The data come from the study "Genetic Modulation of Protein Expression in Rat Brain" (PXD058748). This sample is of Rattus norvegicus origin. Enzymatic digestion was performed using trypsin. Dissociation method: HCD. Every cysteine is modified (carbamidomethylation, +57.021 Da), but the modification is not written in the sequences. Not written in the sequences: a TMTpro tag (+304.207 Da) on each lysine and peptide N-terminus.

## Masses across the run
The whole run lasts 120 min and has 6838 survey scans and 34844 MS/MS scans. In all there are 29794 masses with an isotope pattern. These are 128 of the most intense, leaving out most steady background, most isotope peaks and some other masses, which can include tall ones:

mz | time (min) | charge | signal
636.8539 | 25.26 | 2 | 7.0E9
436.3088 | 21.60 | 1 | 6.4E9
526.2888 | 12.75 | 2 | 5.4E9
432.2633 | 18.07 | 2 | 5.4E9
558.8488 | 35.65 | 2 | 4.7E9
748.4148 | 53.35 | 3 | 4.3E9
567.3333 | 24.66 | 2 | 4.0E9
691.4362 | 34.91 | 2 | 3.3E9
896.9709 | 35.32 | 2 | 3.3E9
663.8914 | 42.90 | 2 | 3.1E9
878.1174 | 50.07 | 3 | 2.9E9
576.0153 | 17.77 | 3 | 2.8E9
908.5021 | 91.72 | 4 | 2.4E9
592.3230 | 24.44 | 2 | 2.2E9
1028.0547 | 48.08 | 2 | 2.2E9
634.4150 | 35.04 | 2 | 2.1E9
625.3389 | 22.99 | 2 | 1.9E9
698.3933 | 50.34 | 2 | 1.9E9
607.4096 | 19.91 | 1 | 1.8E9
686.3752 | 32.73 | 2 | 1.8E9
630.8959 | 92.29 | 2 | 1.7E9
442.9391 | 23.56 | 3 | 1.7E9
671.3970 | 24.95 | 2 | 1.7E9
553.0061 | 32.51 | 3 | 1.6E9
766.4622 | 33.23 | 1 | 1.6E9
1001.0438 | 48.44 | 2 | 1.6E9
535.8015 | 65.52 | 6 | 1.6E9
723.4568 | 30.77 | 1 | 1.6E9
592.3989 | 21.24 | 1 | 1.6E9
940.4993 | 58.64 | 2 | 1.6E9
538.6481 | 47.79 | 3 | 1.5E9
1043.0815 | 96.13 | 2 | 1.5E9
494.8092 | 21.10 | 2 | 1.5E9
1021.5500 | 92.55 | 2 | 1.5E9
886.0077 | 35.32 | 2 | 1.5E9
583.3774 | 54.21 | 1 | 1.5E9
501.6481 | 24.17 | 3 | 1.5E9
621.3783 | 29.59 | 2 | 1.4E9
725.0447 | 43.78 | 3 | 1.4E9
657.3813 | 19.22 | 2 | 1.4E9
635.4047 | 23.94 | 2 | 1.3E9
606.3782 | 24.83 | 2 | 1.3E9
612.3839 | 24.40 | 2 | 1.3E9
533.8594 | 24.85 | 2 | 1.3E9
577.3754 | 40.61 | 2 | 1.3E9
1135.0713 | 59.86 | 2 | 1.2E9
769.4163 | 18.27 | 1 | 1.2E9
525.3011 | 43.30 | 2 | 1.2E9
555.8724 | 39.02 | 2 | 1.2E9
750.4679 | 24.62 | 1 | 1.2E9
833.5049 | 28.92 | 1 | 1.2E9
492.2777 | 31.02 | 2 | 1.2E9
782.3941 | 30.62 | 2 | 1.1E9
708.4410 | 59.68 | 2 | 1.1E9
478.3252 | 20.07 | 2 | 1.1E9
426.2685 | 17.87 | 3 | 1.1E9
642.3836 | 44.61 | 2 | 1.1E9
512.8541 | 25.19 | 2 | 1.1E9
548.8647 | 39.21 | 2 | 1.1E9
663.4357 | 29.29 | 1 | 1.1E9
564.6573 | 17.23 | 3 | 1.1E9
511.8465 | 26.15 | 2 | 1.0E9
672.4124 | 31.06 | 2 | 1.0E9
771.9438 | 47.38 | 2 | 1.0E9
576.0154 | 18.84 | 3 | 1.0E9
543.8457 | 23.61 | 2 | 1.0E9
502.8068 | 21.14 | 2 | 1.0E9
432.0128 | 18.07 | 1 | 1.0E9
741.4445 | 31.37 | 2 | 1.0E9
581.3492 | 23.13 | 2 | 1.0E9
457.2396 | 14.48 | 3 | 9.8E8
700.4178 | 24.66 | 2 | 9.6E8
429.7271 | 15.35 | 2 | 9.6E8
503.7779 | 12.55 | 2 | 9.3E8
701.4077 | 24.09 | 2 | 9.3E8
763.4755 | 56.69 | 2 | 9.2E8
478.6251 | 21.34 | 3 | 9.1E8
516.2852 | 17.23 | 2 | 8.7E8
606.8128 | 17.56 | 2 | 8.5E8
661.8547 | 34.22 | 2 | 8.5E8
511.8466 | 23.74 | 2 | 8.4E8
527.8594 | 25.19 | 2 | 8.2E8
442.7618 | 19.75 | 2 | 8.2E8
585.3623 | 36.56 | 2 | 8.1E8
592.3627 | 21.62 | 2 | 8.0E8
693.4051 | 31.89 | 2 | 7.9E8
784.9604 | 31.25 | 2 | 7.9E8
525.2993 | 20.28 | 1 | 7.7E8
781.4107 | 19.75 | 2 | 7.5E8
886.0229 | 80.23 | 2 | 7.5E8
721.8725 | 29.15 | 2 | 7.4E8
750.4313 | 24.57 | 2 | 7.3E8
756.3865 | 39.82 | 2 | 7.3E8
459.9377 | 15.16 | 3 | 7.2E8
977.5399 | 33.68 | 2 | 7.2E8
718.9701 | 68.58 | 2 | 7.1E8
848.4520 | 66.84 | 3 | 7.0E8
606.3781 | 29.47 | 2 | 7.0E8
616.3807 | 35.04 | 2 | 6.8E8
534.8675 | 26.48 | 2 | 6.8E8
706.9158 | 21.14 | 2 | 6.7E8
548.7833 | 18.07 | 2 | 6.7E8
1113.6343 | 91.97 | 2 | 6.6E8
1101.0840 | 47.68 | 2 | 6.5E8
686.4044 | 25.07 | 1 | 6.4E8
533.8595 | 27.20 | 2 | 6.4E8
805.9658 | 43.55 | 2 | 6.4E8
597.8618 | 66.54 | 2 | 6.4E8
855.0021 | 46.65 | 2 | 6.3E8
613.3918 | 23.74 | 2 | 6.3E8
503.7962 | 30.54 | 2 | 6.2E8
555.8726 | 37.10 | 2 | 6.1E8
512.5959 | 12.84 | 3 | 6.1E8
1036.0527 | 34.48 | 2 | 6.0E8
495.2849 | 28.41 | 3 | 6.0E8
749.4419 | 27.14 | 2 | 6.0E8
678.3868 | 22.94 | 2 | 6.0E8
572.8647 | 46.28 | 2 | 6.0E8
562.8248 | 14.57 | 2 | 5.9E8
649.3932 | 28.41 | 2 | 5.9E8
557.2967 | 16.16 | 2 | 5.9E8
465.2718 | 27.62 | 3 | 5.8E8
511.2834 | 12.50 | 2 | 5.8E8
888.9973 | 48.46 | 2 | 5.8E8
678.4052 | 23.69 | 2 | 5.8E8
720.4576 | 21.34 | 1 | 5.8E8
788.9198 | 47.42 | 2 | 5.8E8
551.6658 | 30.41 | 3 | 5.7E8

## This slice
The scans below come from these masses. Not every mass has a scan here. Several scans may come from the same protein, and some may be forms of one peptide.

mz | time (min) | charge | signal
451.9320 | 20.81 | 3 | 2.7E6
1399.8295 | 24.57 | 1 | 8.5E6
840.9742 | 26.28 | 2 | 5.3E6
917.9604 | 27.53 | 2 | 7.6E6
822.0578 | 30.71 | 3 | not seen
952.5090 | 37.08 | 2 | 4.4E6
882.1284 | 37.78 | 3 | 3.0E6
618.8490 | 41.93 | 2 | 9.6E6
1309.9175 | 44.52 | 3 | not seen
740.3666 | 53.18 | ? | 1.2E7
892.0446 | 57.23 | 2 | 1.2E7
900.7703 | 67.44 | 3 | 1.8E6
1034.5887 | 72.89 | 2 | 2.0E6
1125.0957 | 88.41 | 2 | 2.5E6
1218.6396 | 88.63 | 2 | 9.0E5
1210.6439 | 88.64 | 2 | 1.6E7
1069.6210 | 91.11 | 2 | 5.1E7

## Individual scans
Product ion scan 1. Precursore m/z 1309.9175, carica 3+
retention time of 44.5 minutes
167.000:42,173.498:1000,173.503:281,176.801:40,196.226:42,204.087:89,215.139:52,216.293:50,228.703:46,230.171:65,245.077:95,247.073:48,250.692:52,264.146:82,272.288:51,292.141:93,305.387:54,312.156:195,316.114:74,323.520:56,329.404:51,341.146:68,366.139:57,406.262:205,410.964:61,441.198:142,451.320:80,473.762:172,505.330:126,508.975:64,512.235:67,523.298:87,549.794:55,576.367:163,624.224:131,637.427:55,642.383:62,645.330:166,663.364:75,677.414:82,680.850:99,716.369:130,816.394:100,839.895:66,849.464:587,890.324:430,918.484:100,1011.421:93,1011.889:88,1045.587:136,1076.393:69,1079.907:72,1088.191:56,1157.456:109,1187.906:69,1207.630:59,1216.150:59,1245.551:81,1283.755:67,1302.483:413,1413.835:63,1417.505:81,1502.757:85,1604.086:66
Fragment annotation:
- 624.224: y4
- 890.324: y6 +HE
- 1076.393: y8 +AD
- 1302.483: y10 +PE
- 1417.505: y11 +D
- 1079.907: y17++
- 406.262: b1 +T
- 505.330: b2 +V
- 576.367: b3 +A
- 677.414: b4 +T
- 849.464: b6 +GD
- 1045.587: b8 +PV
- 1502.757: b13
- 292.141: int PGH
- 312.156: int DPV
- 316.114: int DEA
- 341.146: int PQD
- 441.198: int PVDE
- 512.235: int PVDEA
Best match: TVATGDPVDEAAALPGHPQDTYDPEADHECCER (fairly high, 90%)

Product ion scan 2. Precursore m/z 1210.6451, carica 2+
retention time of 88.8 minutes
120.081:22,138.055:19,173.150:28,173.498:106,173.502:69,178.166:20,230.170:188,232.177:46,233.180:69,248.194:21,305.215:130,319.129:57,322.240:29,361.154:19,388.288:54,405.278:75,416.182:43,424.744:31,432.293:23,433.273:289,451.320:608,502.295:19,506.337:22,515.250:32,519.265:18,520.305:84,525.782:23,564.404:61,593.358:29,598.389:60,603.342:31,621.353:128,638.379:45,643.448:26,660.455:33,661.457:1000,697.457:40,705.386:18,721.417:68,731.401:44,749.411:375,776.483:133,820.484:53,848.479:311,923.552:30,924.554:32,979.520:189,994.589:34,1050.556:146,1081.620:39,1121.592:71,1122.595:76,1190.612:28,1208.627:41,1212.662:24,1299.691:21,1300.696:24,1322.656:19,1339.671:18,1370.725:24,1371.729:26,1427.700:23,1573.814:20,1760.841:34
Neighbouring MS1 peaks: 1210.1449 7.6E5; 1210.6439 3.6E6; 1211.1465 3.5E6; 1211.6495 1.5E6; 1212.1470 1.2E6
Fragment annotation:
- 451.320: y1 +K
- 564.404: y2 +L
- 661.457: y3 +P
- 776.483: y4 +D
- 923.552: y5 +F
- 994.589: y6 +A
- 1081.620: y7 +S
- 1212.662: y8 +M
- 1299.691: y9 +S
- 1370.725: y10 +A
- 433.273: b1 +Q
- 520.305: b2 +S
- 621.353: b3 +T
- 749.411: b4 +Q
- 848.479: b5 +V
- 979.520: b6 +M
- 1050.556: b7 +A
- 1121.592: b8 +A
- 1208.627: b9 +S
- 1339.671: b10 +M
- 643.448: y3-H2O
- 502.295: b2-H2O
- 603.342: b3-H2O
- 731.401: b4-H2O
- 1190.612: b9-H2O
- 405.278: a1
- 593.358: a3
- 721.417: a4
- 820.484: a5
- 361.154: int MAAS
- 120.081: immonium F
- 305.215: cleaved tag
- 924.554: y5 iso1
- 1122.595: b8 iso1
- 1300.696: y9 iso1
- 1371.729: y10 iso1
Best match: QSTQVMAASMSAFDPLK (high, 99%)

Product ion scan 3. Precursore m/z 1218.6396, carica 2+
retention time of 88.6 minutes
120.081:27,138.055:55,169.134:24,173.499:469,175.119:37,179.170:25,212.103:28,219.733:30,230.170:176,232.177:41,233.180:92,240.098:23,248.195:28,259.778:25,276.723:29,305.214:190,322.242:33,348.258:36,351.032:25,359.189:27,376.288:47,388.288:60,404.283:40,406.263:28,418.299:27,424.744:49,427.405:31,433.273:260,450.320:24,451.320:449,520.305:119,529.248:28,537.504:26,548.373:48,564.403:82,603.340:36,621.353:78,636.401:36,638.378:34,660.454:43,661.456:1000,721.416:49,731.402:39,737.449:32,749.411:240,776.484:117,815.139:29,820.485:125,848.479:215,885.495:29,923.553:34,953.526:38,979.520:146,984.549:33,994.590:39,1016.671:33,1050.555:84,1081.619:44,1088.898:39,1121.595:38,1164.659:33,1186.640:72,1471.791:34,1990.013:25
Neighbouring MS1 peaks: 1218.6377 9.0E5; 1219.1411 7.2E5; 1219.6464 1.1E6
Against scan 2, this peptide measures about 15.99 Da heavier. Recurring here: that scan's b8, y1, y2, y3, y4, y5, y6 and y7.
Fragment annotation:
- 451.320: y1 +K
- 564.403: y2 +L
- 661.456: y3 +P
- 776.484: y4 +D
- 923.553: y5 +F
- 994.590: y6 +A
- 1081.619: y7 +S
- 433.273: b1 +Q
- 520.305: b2 +S
- 621.353: b3 +T
- 749.411: b4 +Q
- 848.479: b5 +V
- 979.520: b6 +M
- 1050.555: b7 +A
- 1121.595: b8 +A
- 1164.659: y8-CH4SO
- 603.340: b3-H2O
- 731.402: b4-H2O
- 721.416: a4
- 820.485: a5
- 1186.640: precursor-CH4SO++
- 120.081: immonium F
- 305.214: cleaved tag
Best match: QSTQVMAASM[Oxidation]SAFDPLK (high, 99%)

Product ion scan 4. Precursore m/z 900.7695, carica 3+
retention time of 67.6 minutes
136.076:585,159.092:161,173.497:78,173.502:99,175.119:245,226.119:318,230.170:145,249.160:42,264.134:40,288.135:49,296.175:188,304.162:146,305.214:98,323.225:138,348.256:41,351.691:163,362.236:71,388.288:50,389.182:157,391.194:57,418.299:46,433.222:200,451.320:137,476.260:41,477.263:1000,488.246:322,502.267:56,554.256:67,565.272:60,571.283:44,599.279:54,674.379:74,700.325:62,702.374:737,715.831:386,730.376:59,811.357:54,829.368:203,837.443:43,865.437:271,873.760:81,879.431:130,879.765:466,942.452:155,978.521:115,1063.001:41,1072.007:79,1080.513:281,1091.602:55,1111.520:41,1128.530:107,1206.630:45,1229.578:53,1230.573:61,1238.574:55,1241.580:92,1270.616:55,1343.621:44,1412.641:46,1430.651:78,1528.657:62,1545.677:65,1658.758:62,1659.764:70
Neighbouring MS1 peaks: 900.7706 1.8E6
Fragment annotation:
- 175.119: y1 +R
- 304.162: y2 +E
- 391.194: y3 +S
- 488.246: y4 +P
- 362.236: b1 +G
- 477.263: b2 +D
- 702.374: b4 +PQ
- 865.437: b5 +Y
- 978.521: b6 +L
- 1091.602: b7 +L
- 1206.630: b8 +D
- 571.283: y5-CH4SO
- 700.325: y6-CH4SO
- 829.368: y7-CH4SO
- 942.452: y8-CH4SO
- 1128.530: y9-CH4SO
- 1229.578: y10-CH4SO
- 1343.621: y11-CH4SO
- 1430.651: y12-CH4SO
- 1545.677: y13-CH4SO
- 1658.758: y14-CH4SO
- 674.379: a4
- 837.443: a5
- 879.431: precursor-CH4SO+++
- 226.119: int PQ
- 288.135: int TW
- 389.182: int PQY
- 502.267: int PQYL
- 730.376: int PQYLLD
- 136.076: immonium Y
- 159.092: immonium W
- 305.214: cleaved tag
- 1230.573: y10-CH4SO iso1
- 1659.764: y14-CH4SO iso1
Best match: GDPQYLLDSNTWIEEM[Oxidation]PSER (fairly high, 90%)

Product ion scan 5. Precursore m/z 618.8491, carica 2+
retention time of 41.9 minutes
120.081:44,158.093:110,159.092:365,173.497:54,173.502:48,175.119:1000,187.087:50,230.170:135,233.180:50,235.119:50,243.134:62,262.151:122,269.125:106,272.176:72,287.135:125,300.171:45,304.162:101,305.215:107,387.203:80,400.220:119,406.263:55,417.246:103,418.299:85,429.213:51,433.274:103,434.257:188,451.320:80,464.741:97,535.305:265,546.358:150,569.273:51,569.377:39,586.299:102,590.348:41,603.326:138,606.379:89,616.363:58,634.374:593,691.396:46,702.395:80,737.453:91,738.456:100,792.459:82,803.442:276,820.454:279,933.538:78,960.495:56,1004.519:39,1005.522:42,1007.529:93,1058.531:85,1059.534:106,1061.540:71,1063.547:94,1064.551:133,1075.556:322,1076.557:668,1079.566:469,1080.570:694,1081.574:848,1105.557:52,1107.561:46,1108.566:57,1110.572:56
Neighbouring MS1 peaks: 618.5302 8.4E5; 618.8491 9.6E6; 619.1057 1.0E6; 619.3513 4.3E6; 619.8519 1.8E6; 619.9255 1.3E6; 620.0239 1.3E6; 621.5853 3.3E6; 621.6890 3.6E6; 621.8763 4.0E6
Fragment annotation:
- 175.119: y1 +R
- 304.162: y2 +E
- 417.246: y3 +L
- 603.326: y4 +W
- 702.395: y5 +V
- 803.442: y6 +T
- 434.257: b1 +E
- 535.305: b2 +T
- 634.374: b3 +V
- 820.454: b4 +W
- 933.538: b5 +L
- 158.093: y1-NH3
- 287.135: y2-NH3
- 400.220: y3-NH3
- 586.299: y4-NH3
- 616.363: b3-H2O
- 406.263: a1
- 606.379: a3
- 792.459: a4
- 243.134: int LE
- 272.176: int WL-CO
- 300.171: int WL
- 387.203: int TVW
- 429.213: int WLE
- 159.092: immonium W
- 305.215: cleaved tag
Best match: ETVWLER (high, 99%)

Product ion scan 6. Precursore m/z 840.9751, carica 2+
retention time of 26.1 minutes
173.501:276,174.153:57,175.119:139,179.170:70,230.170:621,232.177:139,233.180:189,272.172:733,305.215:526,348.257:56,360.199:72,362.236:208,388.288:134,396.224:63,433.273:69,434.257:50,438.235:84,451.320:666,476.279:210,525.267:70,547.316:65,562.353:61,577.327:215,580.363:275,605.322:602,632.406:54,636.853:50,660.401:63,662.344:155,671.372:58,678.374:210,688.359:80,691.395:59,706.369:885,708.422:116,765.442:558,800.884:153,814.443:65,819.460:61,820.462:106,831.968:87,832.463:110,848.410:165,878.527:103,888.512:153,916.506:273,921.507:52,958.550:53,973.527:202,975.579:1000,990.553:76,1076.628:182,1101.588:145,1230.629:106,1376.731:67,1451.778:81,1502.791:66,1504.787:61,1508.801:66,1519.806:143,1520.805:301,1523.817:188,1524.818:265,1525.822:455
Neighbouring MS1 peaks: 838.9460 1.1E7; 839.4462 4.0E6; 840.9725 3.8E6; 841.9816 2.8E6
Fragment annotation:
- 451.320: y1 +K
- 580.363: y2 +E
- 708.422: y3 +Q
- 765.442: y4 +G
- 878.527: y5 +L
- 975.579: y6 +P
- 1076.628: y7 +T
- 362.236: b1 +G
- 476.279: b2 +N
- 605.322: b3 +E
- 706.369: b4 +T
- 916.506: b6 +PL
- 973.527: b7 +G
- 1101.588: b8 +Q
- 1230.629: b9 +E
- 562.353: y2-H2O
- 691.395: y3-NH3
- 958.550: y6-NH3
- 688.359: b4-H2O
- 577.327: a3
- 678.374: a4
- 888.512: a6
- 831.968: precursor-H2O++
- 832.463: precursor-NH3++
- 396.224: int PLGQ
- 525.267: int PLGQE
- 305.215: cleaved tag
Best match: GNETPLGQEK (high, 99%)

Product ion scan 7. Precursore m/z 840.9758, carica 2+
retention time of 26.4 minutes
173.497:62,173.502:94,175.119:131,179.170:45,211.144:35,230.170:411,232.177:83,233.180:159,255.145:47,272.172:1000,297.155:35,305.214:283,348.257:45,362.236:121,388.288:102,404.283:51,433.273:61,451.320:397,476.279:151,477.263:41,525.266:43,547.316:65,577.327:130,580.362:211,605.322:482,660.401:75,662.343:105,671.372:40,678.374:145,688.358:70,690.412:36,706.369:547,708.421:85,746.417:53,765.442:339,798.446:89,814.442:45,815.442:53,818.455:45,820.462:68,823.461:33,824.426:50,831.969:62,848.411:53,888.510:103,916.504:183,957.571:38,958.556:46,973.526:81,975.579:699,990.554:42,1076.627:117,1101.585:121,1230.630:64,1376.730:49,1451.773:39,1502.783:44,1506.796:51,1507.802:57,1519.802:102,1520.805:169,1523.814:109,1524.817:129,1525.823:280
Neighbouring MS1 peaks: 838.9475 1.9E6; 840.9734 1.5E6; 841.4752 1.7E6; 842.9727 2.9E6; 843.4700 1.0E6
The same precursor as scan 6 and at about the same time. Shared peaks include scan 6's b8, b9, y1, y2, y3, y4, y6 and y7.
Fragment annotation:
- 451.320: y1 +K
- 580.362: y2 +E
- 708.421: y3 +Q
- 765.442: y4 +G
- 975.579: y6 +PL
- 1076.627: y7 +T
- 362.236: b1 +G
- 476.279: b2 +N
- 605.322: b3 +E
- 706.369: b4 +T
- 916.504: b6 +PL
- 973.526: b7 +G
- 1101.585: b8 +Q
- 1230.630: b9 +E
- 690.412: y3-H2O
- 957.571: y6-H2O
- 958.556: y6-NH3
- 688.358: b4-H2O
- 577.327: a3
- 678.374: a4
- 888.510: a6
- 831.969: precursor-H2O++
- 211.144: int PL
- 525.266: int PLGQE
- 305.214: cleaved tag
Best match: GNETPLGQEK (high, 99%)

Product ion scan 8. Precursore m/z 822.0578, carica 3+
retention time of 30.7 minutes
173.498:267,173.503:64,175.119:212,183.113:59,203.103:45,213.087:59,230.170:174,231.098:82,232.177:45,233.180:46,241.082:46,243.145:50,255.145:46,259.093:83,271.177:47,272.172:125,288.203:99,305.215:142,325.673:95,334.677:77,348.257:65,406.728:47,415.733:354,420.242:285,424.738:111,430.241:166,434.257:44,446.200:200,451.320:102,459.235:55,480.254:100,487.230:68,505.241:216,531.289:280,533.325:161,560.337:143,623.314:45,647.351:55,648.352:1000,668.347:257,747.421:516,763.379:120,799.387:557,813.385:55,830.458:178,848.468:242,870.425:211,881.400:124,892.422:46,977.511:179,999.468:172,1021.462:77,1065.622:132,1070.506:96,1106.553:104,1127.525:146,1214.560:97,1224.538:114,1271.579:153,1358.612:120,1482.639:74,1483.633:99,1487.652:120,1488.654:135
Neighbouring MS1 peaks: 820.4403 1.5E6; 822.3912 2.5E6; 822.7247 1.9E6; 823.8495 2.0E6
Fragment annotation:
- 175.119: y1 +R
- 272.172: y2 +P
- 430.241: y4 +GT
- 531.289: y5 +T
- 668.347: y6 +H
- 334.677: y6++
- 799.387: y7 +M
- 870.425: y8 +A
- 999.468: y9 +E
- 1070.506: y10 +A
- 1127.525: y11 +G
- 1214.560: y12 +S
- 1271.579: y13 +G
- 1358.612: y14 +S
- 1487.652: y15 +E
- 420.242: b1 +D
- 533.325: b2 +L
- 648.352: b3 +D
- 747.421: b4 +V
- 848.468: b5 +T
- 977.511: b6 +E
- 1106.553: b7 +E
- 255.145: y2-NH3
- 325.673: y6-H2O++
- 830.458: b5-H2O
- 203.103: int TE-CO
- 213.087: int TE-H2O
- 231.098: int TE
- 241.082: int EE-H2O
- 259.093: int EE
- 305.215: cleaved tag
- 1488.654: y15 iso1
Best match: DLDVTEESGSGAEAMHTGTPR (high, 99%)

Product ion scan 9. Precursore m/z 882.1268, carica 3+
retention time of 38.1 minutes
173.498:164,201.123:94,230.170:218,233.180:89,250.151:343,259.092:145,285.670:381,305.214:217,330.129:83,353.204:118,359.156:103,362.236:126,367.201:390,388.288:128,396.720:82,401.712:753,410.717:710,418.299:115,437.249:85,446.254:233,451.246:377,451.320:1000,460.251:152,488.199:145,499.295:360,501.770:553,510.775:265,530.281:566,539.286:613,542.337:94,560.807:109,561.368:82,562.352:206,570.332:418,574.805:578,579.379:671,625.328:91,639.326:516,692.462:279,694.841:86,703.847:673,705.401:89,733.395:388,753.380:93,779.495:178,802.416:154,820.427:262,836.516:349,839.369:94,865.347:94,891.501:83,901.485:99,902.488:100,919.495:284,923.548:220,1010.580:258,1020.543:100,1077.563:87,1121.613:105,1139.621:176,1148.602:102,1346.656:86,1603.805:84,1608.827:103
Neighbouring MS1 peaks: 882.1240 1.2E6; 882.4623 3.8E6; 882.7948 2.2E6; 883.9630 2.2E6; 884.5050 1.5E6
Fragment annotation:
- 451.320: y1 +K
- 579.379: y2 +Q
- 692.462: y3 +L
- 779.495: y4 +S
- 836.516: y5 +G
- 923.548: y6 +S
- 1010.580: y7 +S
- 1139.621: y8 +E
- 362.236: b1 +G
- 499.295: b2 +H
- 250.151: b2++
- 570.332: b3 +A
- 285.670: b3++
- 733.395: b4 +Y
- 367.201: b4++
- 820.427: b5 +S
- 410.717: b5++
- 919.495: b6 +V
- 460.251: b6++
- 1020.543: b7 +T
- 510.775: b7++
- 1077.563: b8 +G
- 539.286: b8++
- 1148.602: b9 +A
- 574.805: b9++
- 639.326: b10++ +E
- 703.847: b11++ +E
- 753.380: b12++ +V
- 561.368: y2-H2O
- 562.352: y2-NH3
- 1121.613: y8-H2O
- 802.416: b5-H2O
- 401.712: b5-H2O++
- 901.485: b6-H2O
- 451.246: b6-H2O++
- 501.770: b7-H2O++
- 530.281: b8-H2O++
- 694.841: b11-H2O++
- 542.337: a3
- 705.401: a4
- 891.501: a6
- 201.123: int VT
- 259.092: int EE
- 330.129: int AEE
- 359.156: int TGAE
- 305.214: cleaved tag
- 902.488: b6-H2O iso1
Best match: GHAYSVTGAEEVESSGSLQK (high, 99%)

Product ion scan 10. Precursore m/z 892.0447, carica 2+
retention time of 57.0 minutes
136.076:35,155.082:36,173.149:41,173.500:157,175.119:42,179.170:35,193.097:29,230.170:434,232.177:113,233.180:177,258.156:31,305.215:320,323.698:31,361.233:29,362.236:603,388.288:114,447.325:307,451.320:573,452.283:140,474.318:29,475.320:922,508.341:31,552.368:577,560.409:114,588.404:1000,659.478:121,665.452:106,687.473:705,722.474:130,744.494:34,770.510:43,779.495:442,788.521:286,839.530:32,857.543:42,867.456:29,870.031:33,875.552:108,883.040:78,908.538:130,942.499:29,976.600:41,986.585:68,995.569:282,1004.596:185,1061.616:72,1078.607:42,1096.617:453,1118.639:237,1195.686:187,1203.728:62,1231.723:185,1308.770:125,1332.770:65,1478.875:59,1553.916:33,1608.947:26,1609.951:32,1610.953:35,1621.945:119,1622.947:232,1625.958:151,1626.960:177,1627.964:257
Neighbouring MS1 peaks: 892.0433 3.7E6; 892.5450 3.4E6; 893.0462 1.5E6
Fragment annotation:
- 451.320: y1 +K
- 552.368: y2 +T
- 665.452: y3 +I
- 722.474: y4 +G
- 779.495: y5 +G
- 908.538: y6 +E
- 995.569: y7 +S
- 1096.617: y8 +T
- 1195.686: y9 +V
- 1308.770: y10 +L
- 362.236: b1 +G
- 475.320: b2 +I
- 588.404: b3 +L
- 687.473: b4 +V
- 788.521: b5 +T
- 875.552: b6 +S
- 1004.596: b7 +E
- 1061.616: b8 +G
- 1118.639: b9 +G
- 1231.723: b10 +I
- 1332.770: b11 +T
- 1078.607: y8-H2O
- 770.510: b5-H2O
- 857.543: b6-H2O
- 986.585: b7-H2O
- 447.325: a2
- 560.409: a3
- 659.478: a4
- 976.600: a7
- 1203.728: a10
- 883.040: precursor-H2O++
- 305.215: cleaved tag
Best match: GILVTSEGGITK (high, 99%)

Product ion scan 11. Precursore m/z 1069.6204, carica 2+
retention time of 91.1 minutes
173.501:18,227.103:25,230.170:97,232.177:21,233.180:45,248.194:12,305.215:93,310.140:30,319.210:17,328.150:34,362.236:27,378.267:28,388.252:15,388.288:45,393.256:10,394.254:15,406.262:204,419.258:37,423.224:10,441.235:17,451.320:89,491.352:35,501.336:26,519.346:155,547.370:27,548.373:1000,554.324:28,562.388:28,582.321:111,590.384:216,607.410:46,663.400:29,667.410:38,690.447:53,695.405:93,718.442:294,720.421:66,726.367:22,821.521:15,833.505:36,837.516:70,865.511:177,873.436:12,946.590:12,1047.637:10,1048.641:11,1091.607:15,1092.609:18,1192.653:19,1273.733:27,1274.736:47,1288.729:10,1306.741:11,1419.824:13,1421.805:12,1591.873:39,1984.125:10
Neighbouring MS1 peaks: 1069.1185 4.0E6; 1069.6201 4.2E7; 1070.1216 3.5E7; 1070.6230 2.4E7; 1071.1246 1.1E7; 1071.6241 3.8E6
Fragment annotation:
- 451.320: y1 +K
- 548.373: y2 +P
- 663.400: y3 +D
- 720.421: y4 +G
- 833.505: y5 +L
- 946.590: y6 +L
- 1047.637: y7 +T
- 1273.733: y9 +PE
- 406.262: b1 +T
- 519.346: b2 +L
- 590.384: b3 +A
- 718.442: b4 +Q
- 865.511: b5 +F
- 1091.607: b7 +PE
- 1192.653: b8 +T
- 501.336: b2-H2O
- 378.267: a1
- 491.352: a2
- 562.388: a3
- 690.447: a4
- 837.516: a5
- 227.103: int PE
- 310.140: int PET-H2O
- 328.150: int PET
- 441.235: int PETL
- 305.215: cleaved tag
- 1048.641: y7 iso1
- 1092.609: b7 iso1
Best match: TLAQFPETLLGDPK (high, 99%)

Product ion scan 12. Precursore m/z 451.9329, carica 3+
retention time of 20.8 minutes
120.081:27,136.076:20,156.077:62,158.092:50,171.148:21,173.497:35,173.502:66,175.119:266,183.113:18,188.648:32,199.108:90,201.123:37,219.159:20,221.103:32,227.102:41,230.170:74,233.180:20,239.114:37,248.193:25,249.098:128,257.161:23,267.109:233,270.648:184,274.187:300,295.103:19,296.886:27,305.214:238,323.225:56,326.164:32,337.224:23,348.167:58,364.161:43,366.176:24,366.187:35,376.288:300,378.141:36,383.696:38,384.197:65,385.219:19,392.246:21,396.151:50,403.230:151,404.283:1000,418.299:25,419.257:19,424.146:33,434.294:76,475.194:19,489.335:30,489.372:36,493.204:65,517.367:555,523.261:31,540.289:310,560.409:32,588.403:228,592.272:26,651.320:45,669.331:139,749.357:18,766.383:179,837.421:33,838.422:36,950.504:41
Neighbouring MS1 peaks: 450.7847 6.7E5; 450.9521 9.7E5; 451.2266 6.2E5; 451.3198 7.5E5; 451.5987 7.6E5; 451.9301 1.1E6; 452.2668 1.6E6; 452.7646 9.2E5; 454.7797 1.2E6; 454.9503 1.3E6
Fragment annotation:
- 175.119: y1 +R
- 274.187: y2 +V
- 403.230: y3 +E
- 540.289: y4 +H
- 270.648: y4++
- 669.331: y5 +E
- 766.383: y6 +P
- 383.696: y6++
- 837.421: y7 +A
- 950.504: y8 +L
- 404.283: b1 +V
- 517.367: b2 +L
- 588.403: b3 +A
- 158.092: y1-NH3
- 257.161: y2-NH3
- 385.219: y3-H2O
- 523.261: y4-NH3
- 651.320: y5-H2O
- 326.164: y5-H2O++
- 749.357: y6-NH3
- 376.288: a1
- 489.372: a2
- 560.409: a3
- 199.108: int PE-CO
- 227.102: int PE
- 239.114: int EH-CO
- 249.098: int EH-H2O
- 267.109: int EH
- 348.167: int HEV-H2O
- 364.161: int PEH
- 366.176: int HEV
- 378.141: int EHE-H2O
- 396.151: int EHE
- 493.204: int PEHE
- 592.272: int PEHEV
- 305.214: cleaved tag
- 838.422: y7 iso1
Best match: VLAPEHEVR (high, 99%)

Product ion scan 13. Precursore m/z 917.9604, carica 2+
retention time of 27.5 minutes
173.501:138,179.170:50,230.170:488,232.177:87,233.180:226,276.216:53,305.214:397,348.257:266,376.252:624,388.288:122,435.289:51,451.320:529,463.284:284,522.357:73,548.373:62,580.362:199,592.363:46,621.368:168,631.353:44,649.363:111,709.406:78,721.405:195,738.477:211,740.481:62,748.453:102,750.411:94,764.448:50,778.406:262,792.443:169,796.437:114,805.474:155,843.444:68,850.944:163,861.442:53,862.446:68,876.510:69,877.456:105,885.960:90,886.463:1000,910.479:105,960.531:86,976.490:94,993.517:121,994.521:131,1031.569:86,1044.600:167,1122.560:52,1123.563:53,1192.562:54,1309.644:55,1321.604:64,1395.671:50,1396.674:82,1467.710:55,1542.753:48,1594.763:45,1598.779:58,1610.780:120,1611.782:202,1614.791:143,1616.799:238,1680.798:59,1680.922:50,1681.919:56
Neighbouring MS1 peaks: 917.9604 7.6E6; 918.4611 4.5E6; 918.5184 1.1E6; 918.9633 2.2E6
Fragment annotation:
- 451.320: y1 +K
- 580.362: y2 +E
- 709.406: y3 +E
- 796.437: y4 +S
- 910.479: y5 +N
- 376.252: b1 +A
- 463.284: b2 +S
- 649.363: b3 +W
- 778.406: b4 +E
- 993.517: y6-CH4SO
- 1122.560: y7-CH4SO
- 1395.671: y9-CH4SO
- 631.353: b3-H2O
- 861.442: b5-CH4SO
- 348.257: a1
- 435.289: a2
- 621.368: a3
- 750.411: a4
- 885.960: precursor-CH4SO++
- 305.214: cleaved tag
- 994.521: y6-CH4SO iso1
- 1123.563: y7-CH4SO iso1
- 1396.674: y9-CH4SO iso1
Best match: ASWEM[Oxidation]NSEEK (high, 99%)

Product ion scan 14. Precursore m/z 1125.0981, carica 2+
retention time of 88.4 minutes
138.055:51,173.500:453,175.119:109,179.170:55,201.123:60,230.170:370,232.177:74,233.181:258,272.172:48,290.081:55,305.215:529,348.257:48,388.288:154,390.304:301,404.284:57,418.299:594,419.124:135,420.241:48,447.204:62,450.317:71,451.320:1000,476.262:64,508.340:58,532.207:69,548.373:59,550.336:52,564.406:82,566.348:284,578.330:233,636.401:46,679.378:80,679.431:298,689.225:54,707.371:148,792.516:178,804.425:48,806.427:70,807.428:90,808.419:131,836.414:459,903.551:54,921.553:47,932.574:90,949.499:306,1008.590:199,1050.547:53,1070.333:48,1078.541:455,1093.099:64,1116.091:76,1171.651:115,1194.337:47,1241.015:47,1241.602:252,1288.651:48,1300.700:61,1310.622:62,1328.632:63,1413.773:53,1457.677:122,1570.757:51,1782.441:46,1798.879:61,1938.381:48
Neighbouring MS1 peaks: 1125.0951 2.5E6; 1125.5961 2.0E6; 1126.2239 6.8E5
Fragment annotation:
- 451.320: y1 +K
- 566.348: y2 +D
- 679.431: y3 +L
- 792.516: y4 +L
- 921.553: y5 +E
- 1008.590: y6 +S
- 1171.651: y7 +Y
- 1300.700: y8 +E
- 1413.773: y9 +L
- 418.299: b1 +L
- 578.330: b2 +C
- 707.371: b3 +E
- 836.414: b4 +E
- 949.499: b5 +L
- 1078.541: b6 +E
- 1241.602: b7 +Y
- 1328.632: b8 +S
- 1457.677: b9 +E
- 1570.757: b10 +L
- 1798.879: b12 +LD
- 903.551: y5-H2O
- 1310.622: b8-H2O
- 390.304: a1
- 550.336: a2
- 679.378: a3
- 808.419: a4
- 1050.547: a6
- 1116.091: precursor-H2O++
- 290.081: int CE
- 419.124: int CEE
- 532.207: int CEEL
- 305.215: cleaved tag
Best match: LCEELEYSELLDK (high, 99%)

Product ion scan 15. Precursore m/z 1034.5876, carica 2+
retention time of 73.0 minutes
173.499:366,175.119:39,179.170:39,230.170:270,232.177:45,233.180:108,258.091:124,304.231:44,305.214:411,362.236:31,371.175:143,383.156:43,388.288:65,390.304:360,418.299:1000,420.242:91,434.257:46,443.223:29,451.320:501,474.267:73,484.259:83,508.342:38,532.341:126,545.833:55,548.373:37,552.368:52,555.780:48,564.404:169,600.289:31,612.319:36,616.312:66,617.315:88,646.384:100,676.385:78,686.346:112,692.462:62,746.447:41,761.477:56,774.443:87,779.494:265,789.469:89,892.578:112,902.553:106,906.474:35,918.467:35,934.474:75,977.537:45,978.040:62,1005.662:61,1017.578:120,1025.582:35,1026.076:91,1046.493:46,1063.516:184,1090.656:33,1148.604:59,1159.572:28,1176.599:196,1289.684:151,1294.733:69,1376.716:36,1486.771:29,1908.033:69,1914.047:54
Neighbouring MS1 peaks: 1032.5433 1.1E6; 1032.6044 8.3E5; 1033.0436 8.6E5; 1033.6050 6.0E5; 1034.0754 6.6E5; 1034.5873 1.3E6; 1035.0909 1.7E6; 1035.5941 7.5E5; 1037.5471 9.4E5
Fragment annotation:
- 451.320: y1 +K
- 564.404: y2 +L
- 692.462: y3 +Q
- 779.494: y4 +S
- 892.578: y5 +L
- 1005.662: y6 +L
- 1294.733: y8 +CE
- 418.299: b1 +L
- 532.341: b2 +N
- 646.384: b3 +N
- 774.443: b4 +Q
- 934.474: b5 +C
- 1063.516: b6 +E
- 1176.599: b7 +L
- 1289.684: b8 +L
- 1376.716: b9 +S
- 761.477: y4-H2O
- 1046.493: b6-NH3
- 1159.572: b7-NH3
- 1486.771: b10-H2O
- 390.304: a1
- 746.447: a4
- 906.474: a5
- 1148.604: a7
- 1025.582: precursor-H2O++
- 1026.076: precursor-NH3++
- 305.214: cleaved tag
Best match: LNNQCELLSQLK (high, 99%)

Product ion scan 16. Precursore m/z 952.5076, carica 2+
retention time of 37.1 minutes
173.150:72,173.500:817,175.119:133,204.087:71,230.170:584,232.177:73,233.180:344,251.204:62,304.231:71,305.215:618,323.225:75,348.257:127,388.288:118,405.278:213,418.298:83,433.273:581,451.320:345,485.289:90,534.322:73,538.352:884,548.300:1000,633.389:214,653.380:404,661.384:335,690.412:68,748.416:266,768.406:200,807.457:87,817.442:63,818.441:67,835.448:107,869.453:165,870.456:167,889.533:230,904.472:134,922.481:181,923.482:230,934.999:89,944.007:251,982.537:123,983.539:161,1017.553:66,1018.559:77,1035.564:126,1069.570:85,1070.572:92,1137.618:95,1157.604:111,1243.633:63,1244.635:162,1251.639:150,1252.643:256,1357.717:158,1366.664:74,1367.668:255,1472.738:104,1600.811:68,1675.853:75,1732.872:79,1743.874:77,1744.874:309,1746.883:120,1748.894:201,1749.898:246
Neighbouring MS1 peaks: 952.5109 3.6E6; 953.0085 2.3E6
Fragment annotation:
- 451.320: y1 +K
- 538.352: y2 +S
- 653.380: y3 +D
- 768.406: y4 +D
- 869.453: y5 +T
- 982.537: y6 +L
- 1069.570: y7 +S
- 1243.633: y9 +SS
- 433.273: b1 +Q
- 548.300: b2 +D
- 661.384: b3 +L
- 748.416: b4 +S
- 835.448: b5 +S
- 922.481: b6 +S
- 1035.564: b7 +L
- 1251.639: b9 +TD
- 1366.664: b10 +D
- 817.442: b5-H2O
- 904.472: b6-H2O
- 1017.553: b7-H2O
- 405.278: a1
- 633.389: a3
- 807.457: a5
- 305.215: cleaved tag
- 870.456: y5 iso1
- 1018.559: b7-H2O iso1
- 1070.572: y7 iso1
Best match: QDLSSSLTDDSK (high, 99%)

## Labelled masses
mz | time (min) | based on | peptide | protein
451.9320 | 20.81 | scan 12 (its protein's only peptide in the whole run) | VLAPEHEVR | Ift43 (rests on one peptide)
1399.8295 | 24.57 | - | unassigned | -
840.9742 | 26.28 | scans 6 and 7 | GNETPLGQEK | Palm3
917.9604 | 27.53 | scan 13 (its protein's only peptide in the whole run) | ASWEM[Oxidation]NSEEK | Fkbp4 (rests on one peptide)
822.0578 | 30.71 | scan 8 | DLDVTEESGSGAEAMHTGTPR | Palm3
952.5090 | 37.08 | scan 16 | QDLSSSLTDDSK | Birc6
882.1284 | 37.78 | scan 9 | GHAYSVTGAEEVESSGSLQK | Capn2
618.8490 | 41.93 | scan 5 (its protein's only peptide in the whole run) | ETVWLER | Map7 (rests on one peptide)
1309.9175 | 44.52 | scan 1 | TVATGDPVDEAAALPGHPQDTYDPEADHECCER | Kcna2
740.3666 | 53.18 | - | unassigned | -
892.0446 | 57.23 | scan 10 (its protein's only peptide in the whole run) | GILVTSEGGITK | Eci2 (rests on one peptide)
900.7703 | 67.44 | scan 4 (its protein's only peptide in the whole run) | GDPQYLLDSNTWIEEM[Oxidation]PSER | C4 (rests on one peptide)
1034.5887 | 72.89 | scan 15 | LNNQCELLSQLK | Ccdc88a
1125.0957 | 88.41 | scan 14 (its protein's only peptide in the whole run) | LCEELEYSELLDK | Osbpl3 (rests on one peptide)
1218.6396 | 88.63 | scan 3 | QSTQVMAASM[Oxidation]SAFDPLK | Tfg
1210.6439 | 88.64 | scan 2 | QSTQVMAASMSAFDPLK | Tfg
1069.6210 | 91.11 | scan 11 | TLAQFPETLLGDPK | Kcna2

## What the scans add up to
- Scans 1 and 11: 2 peptides of Potassium voltage-gated channel subfamily A member 2 (Kcna2, P63142). These scans cover residues 2-34 and 50-63 of its 499 residues.
- Scans 6, 7 and 8: 2 peptides of RCG51505, isoform CRA_a (Palm3, A6IYB5). These scans cover residues 295-315 and 510-519 of its 733 residues.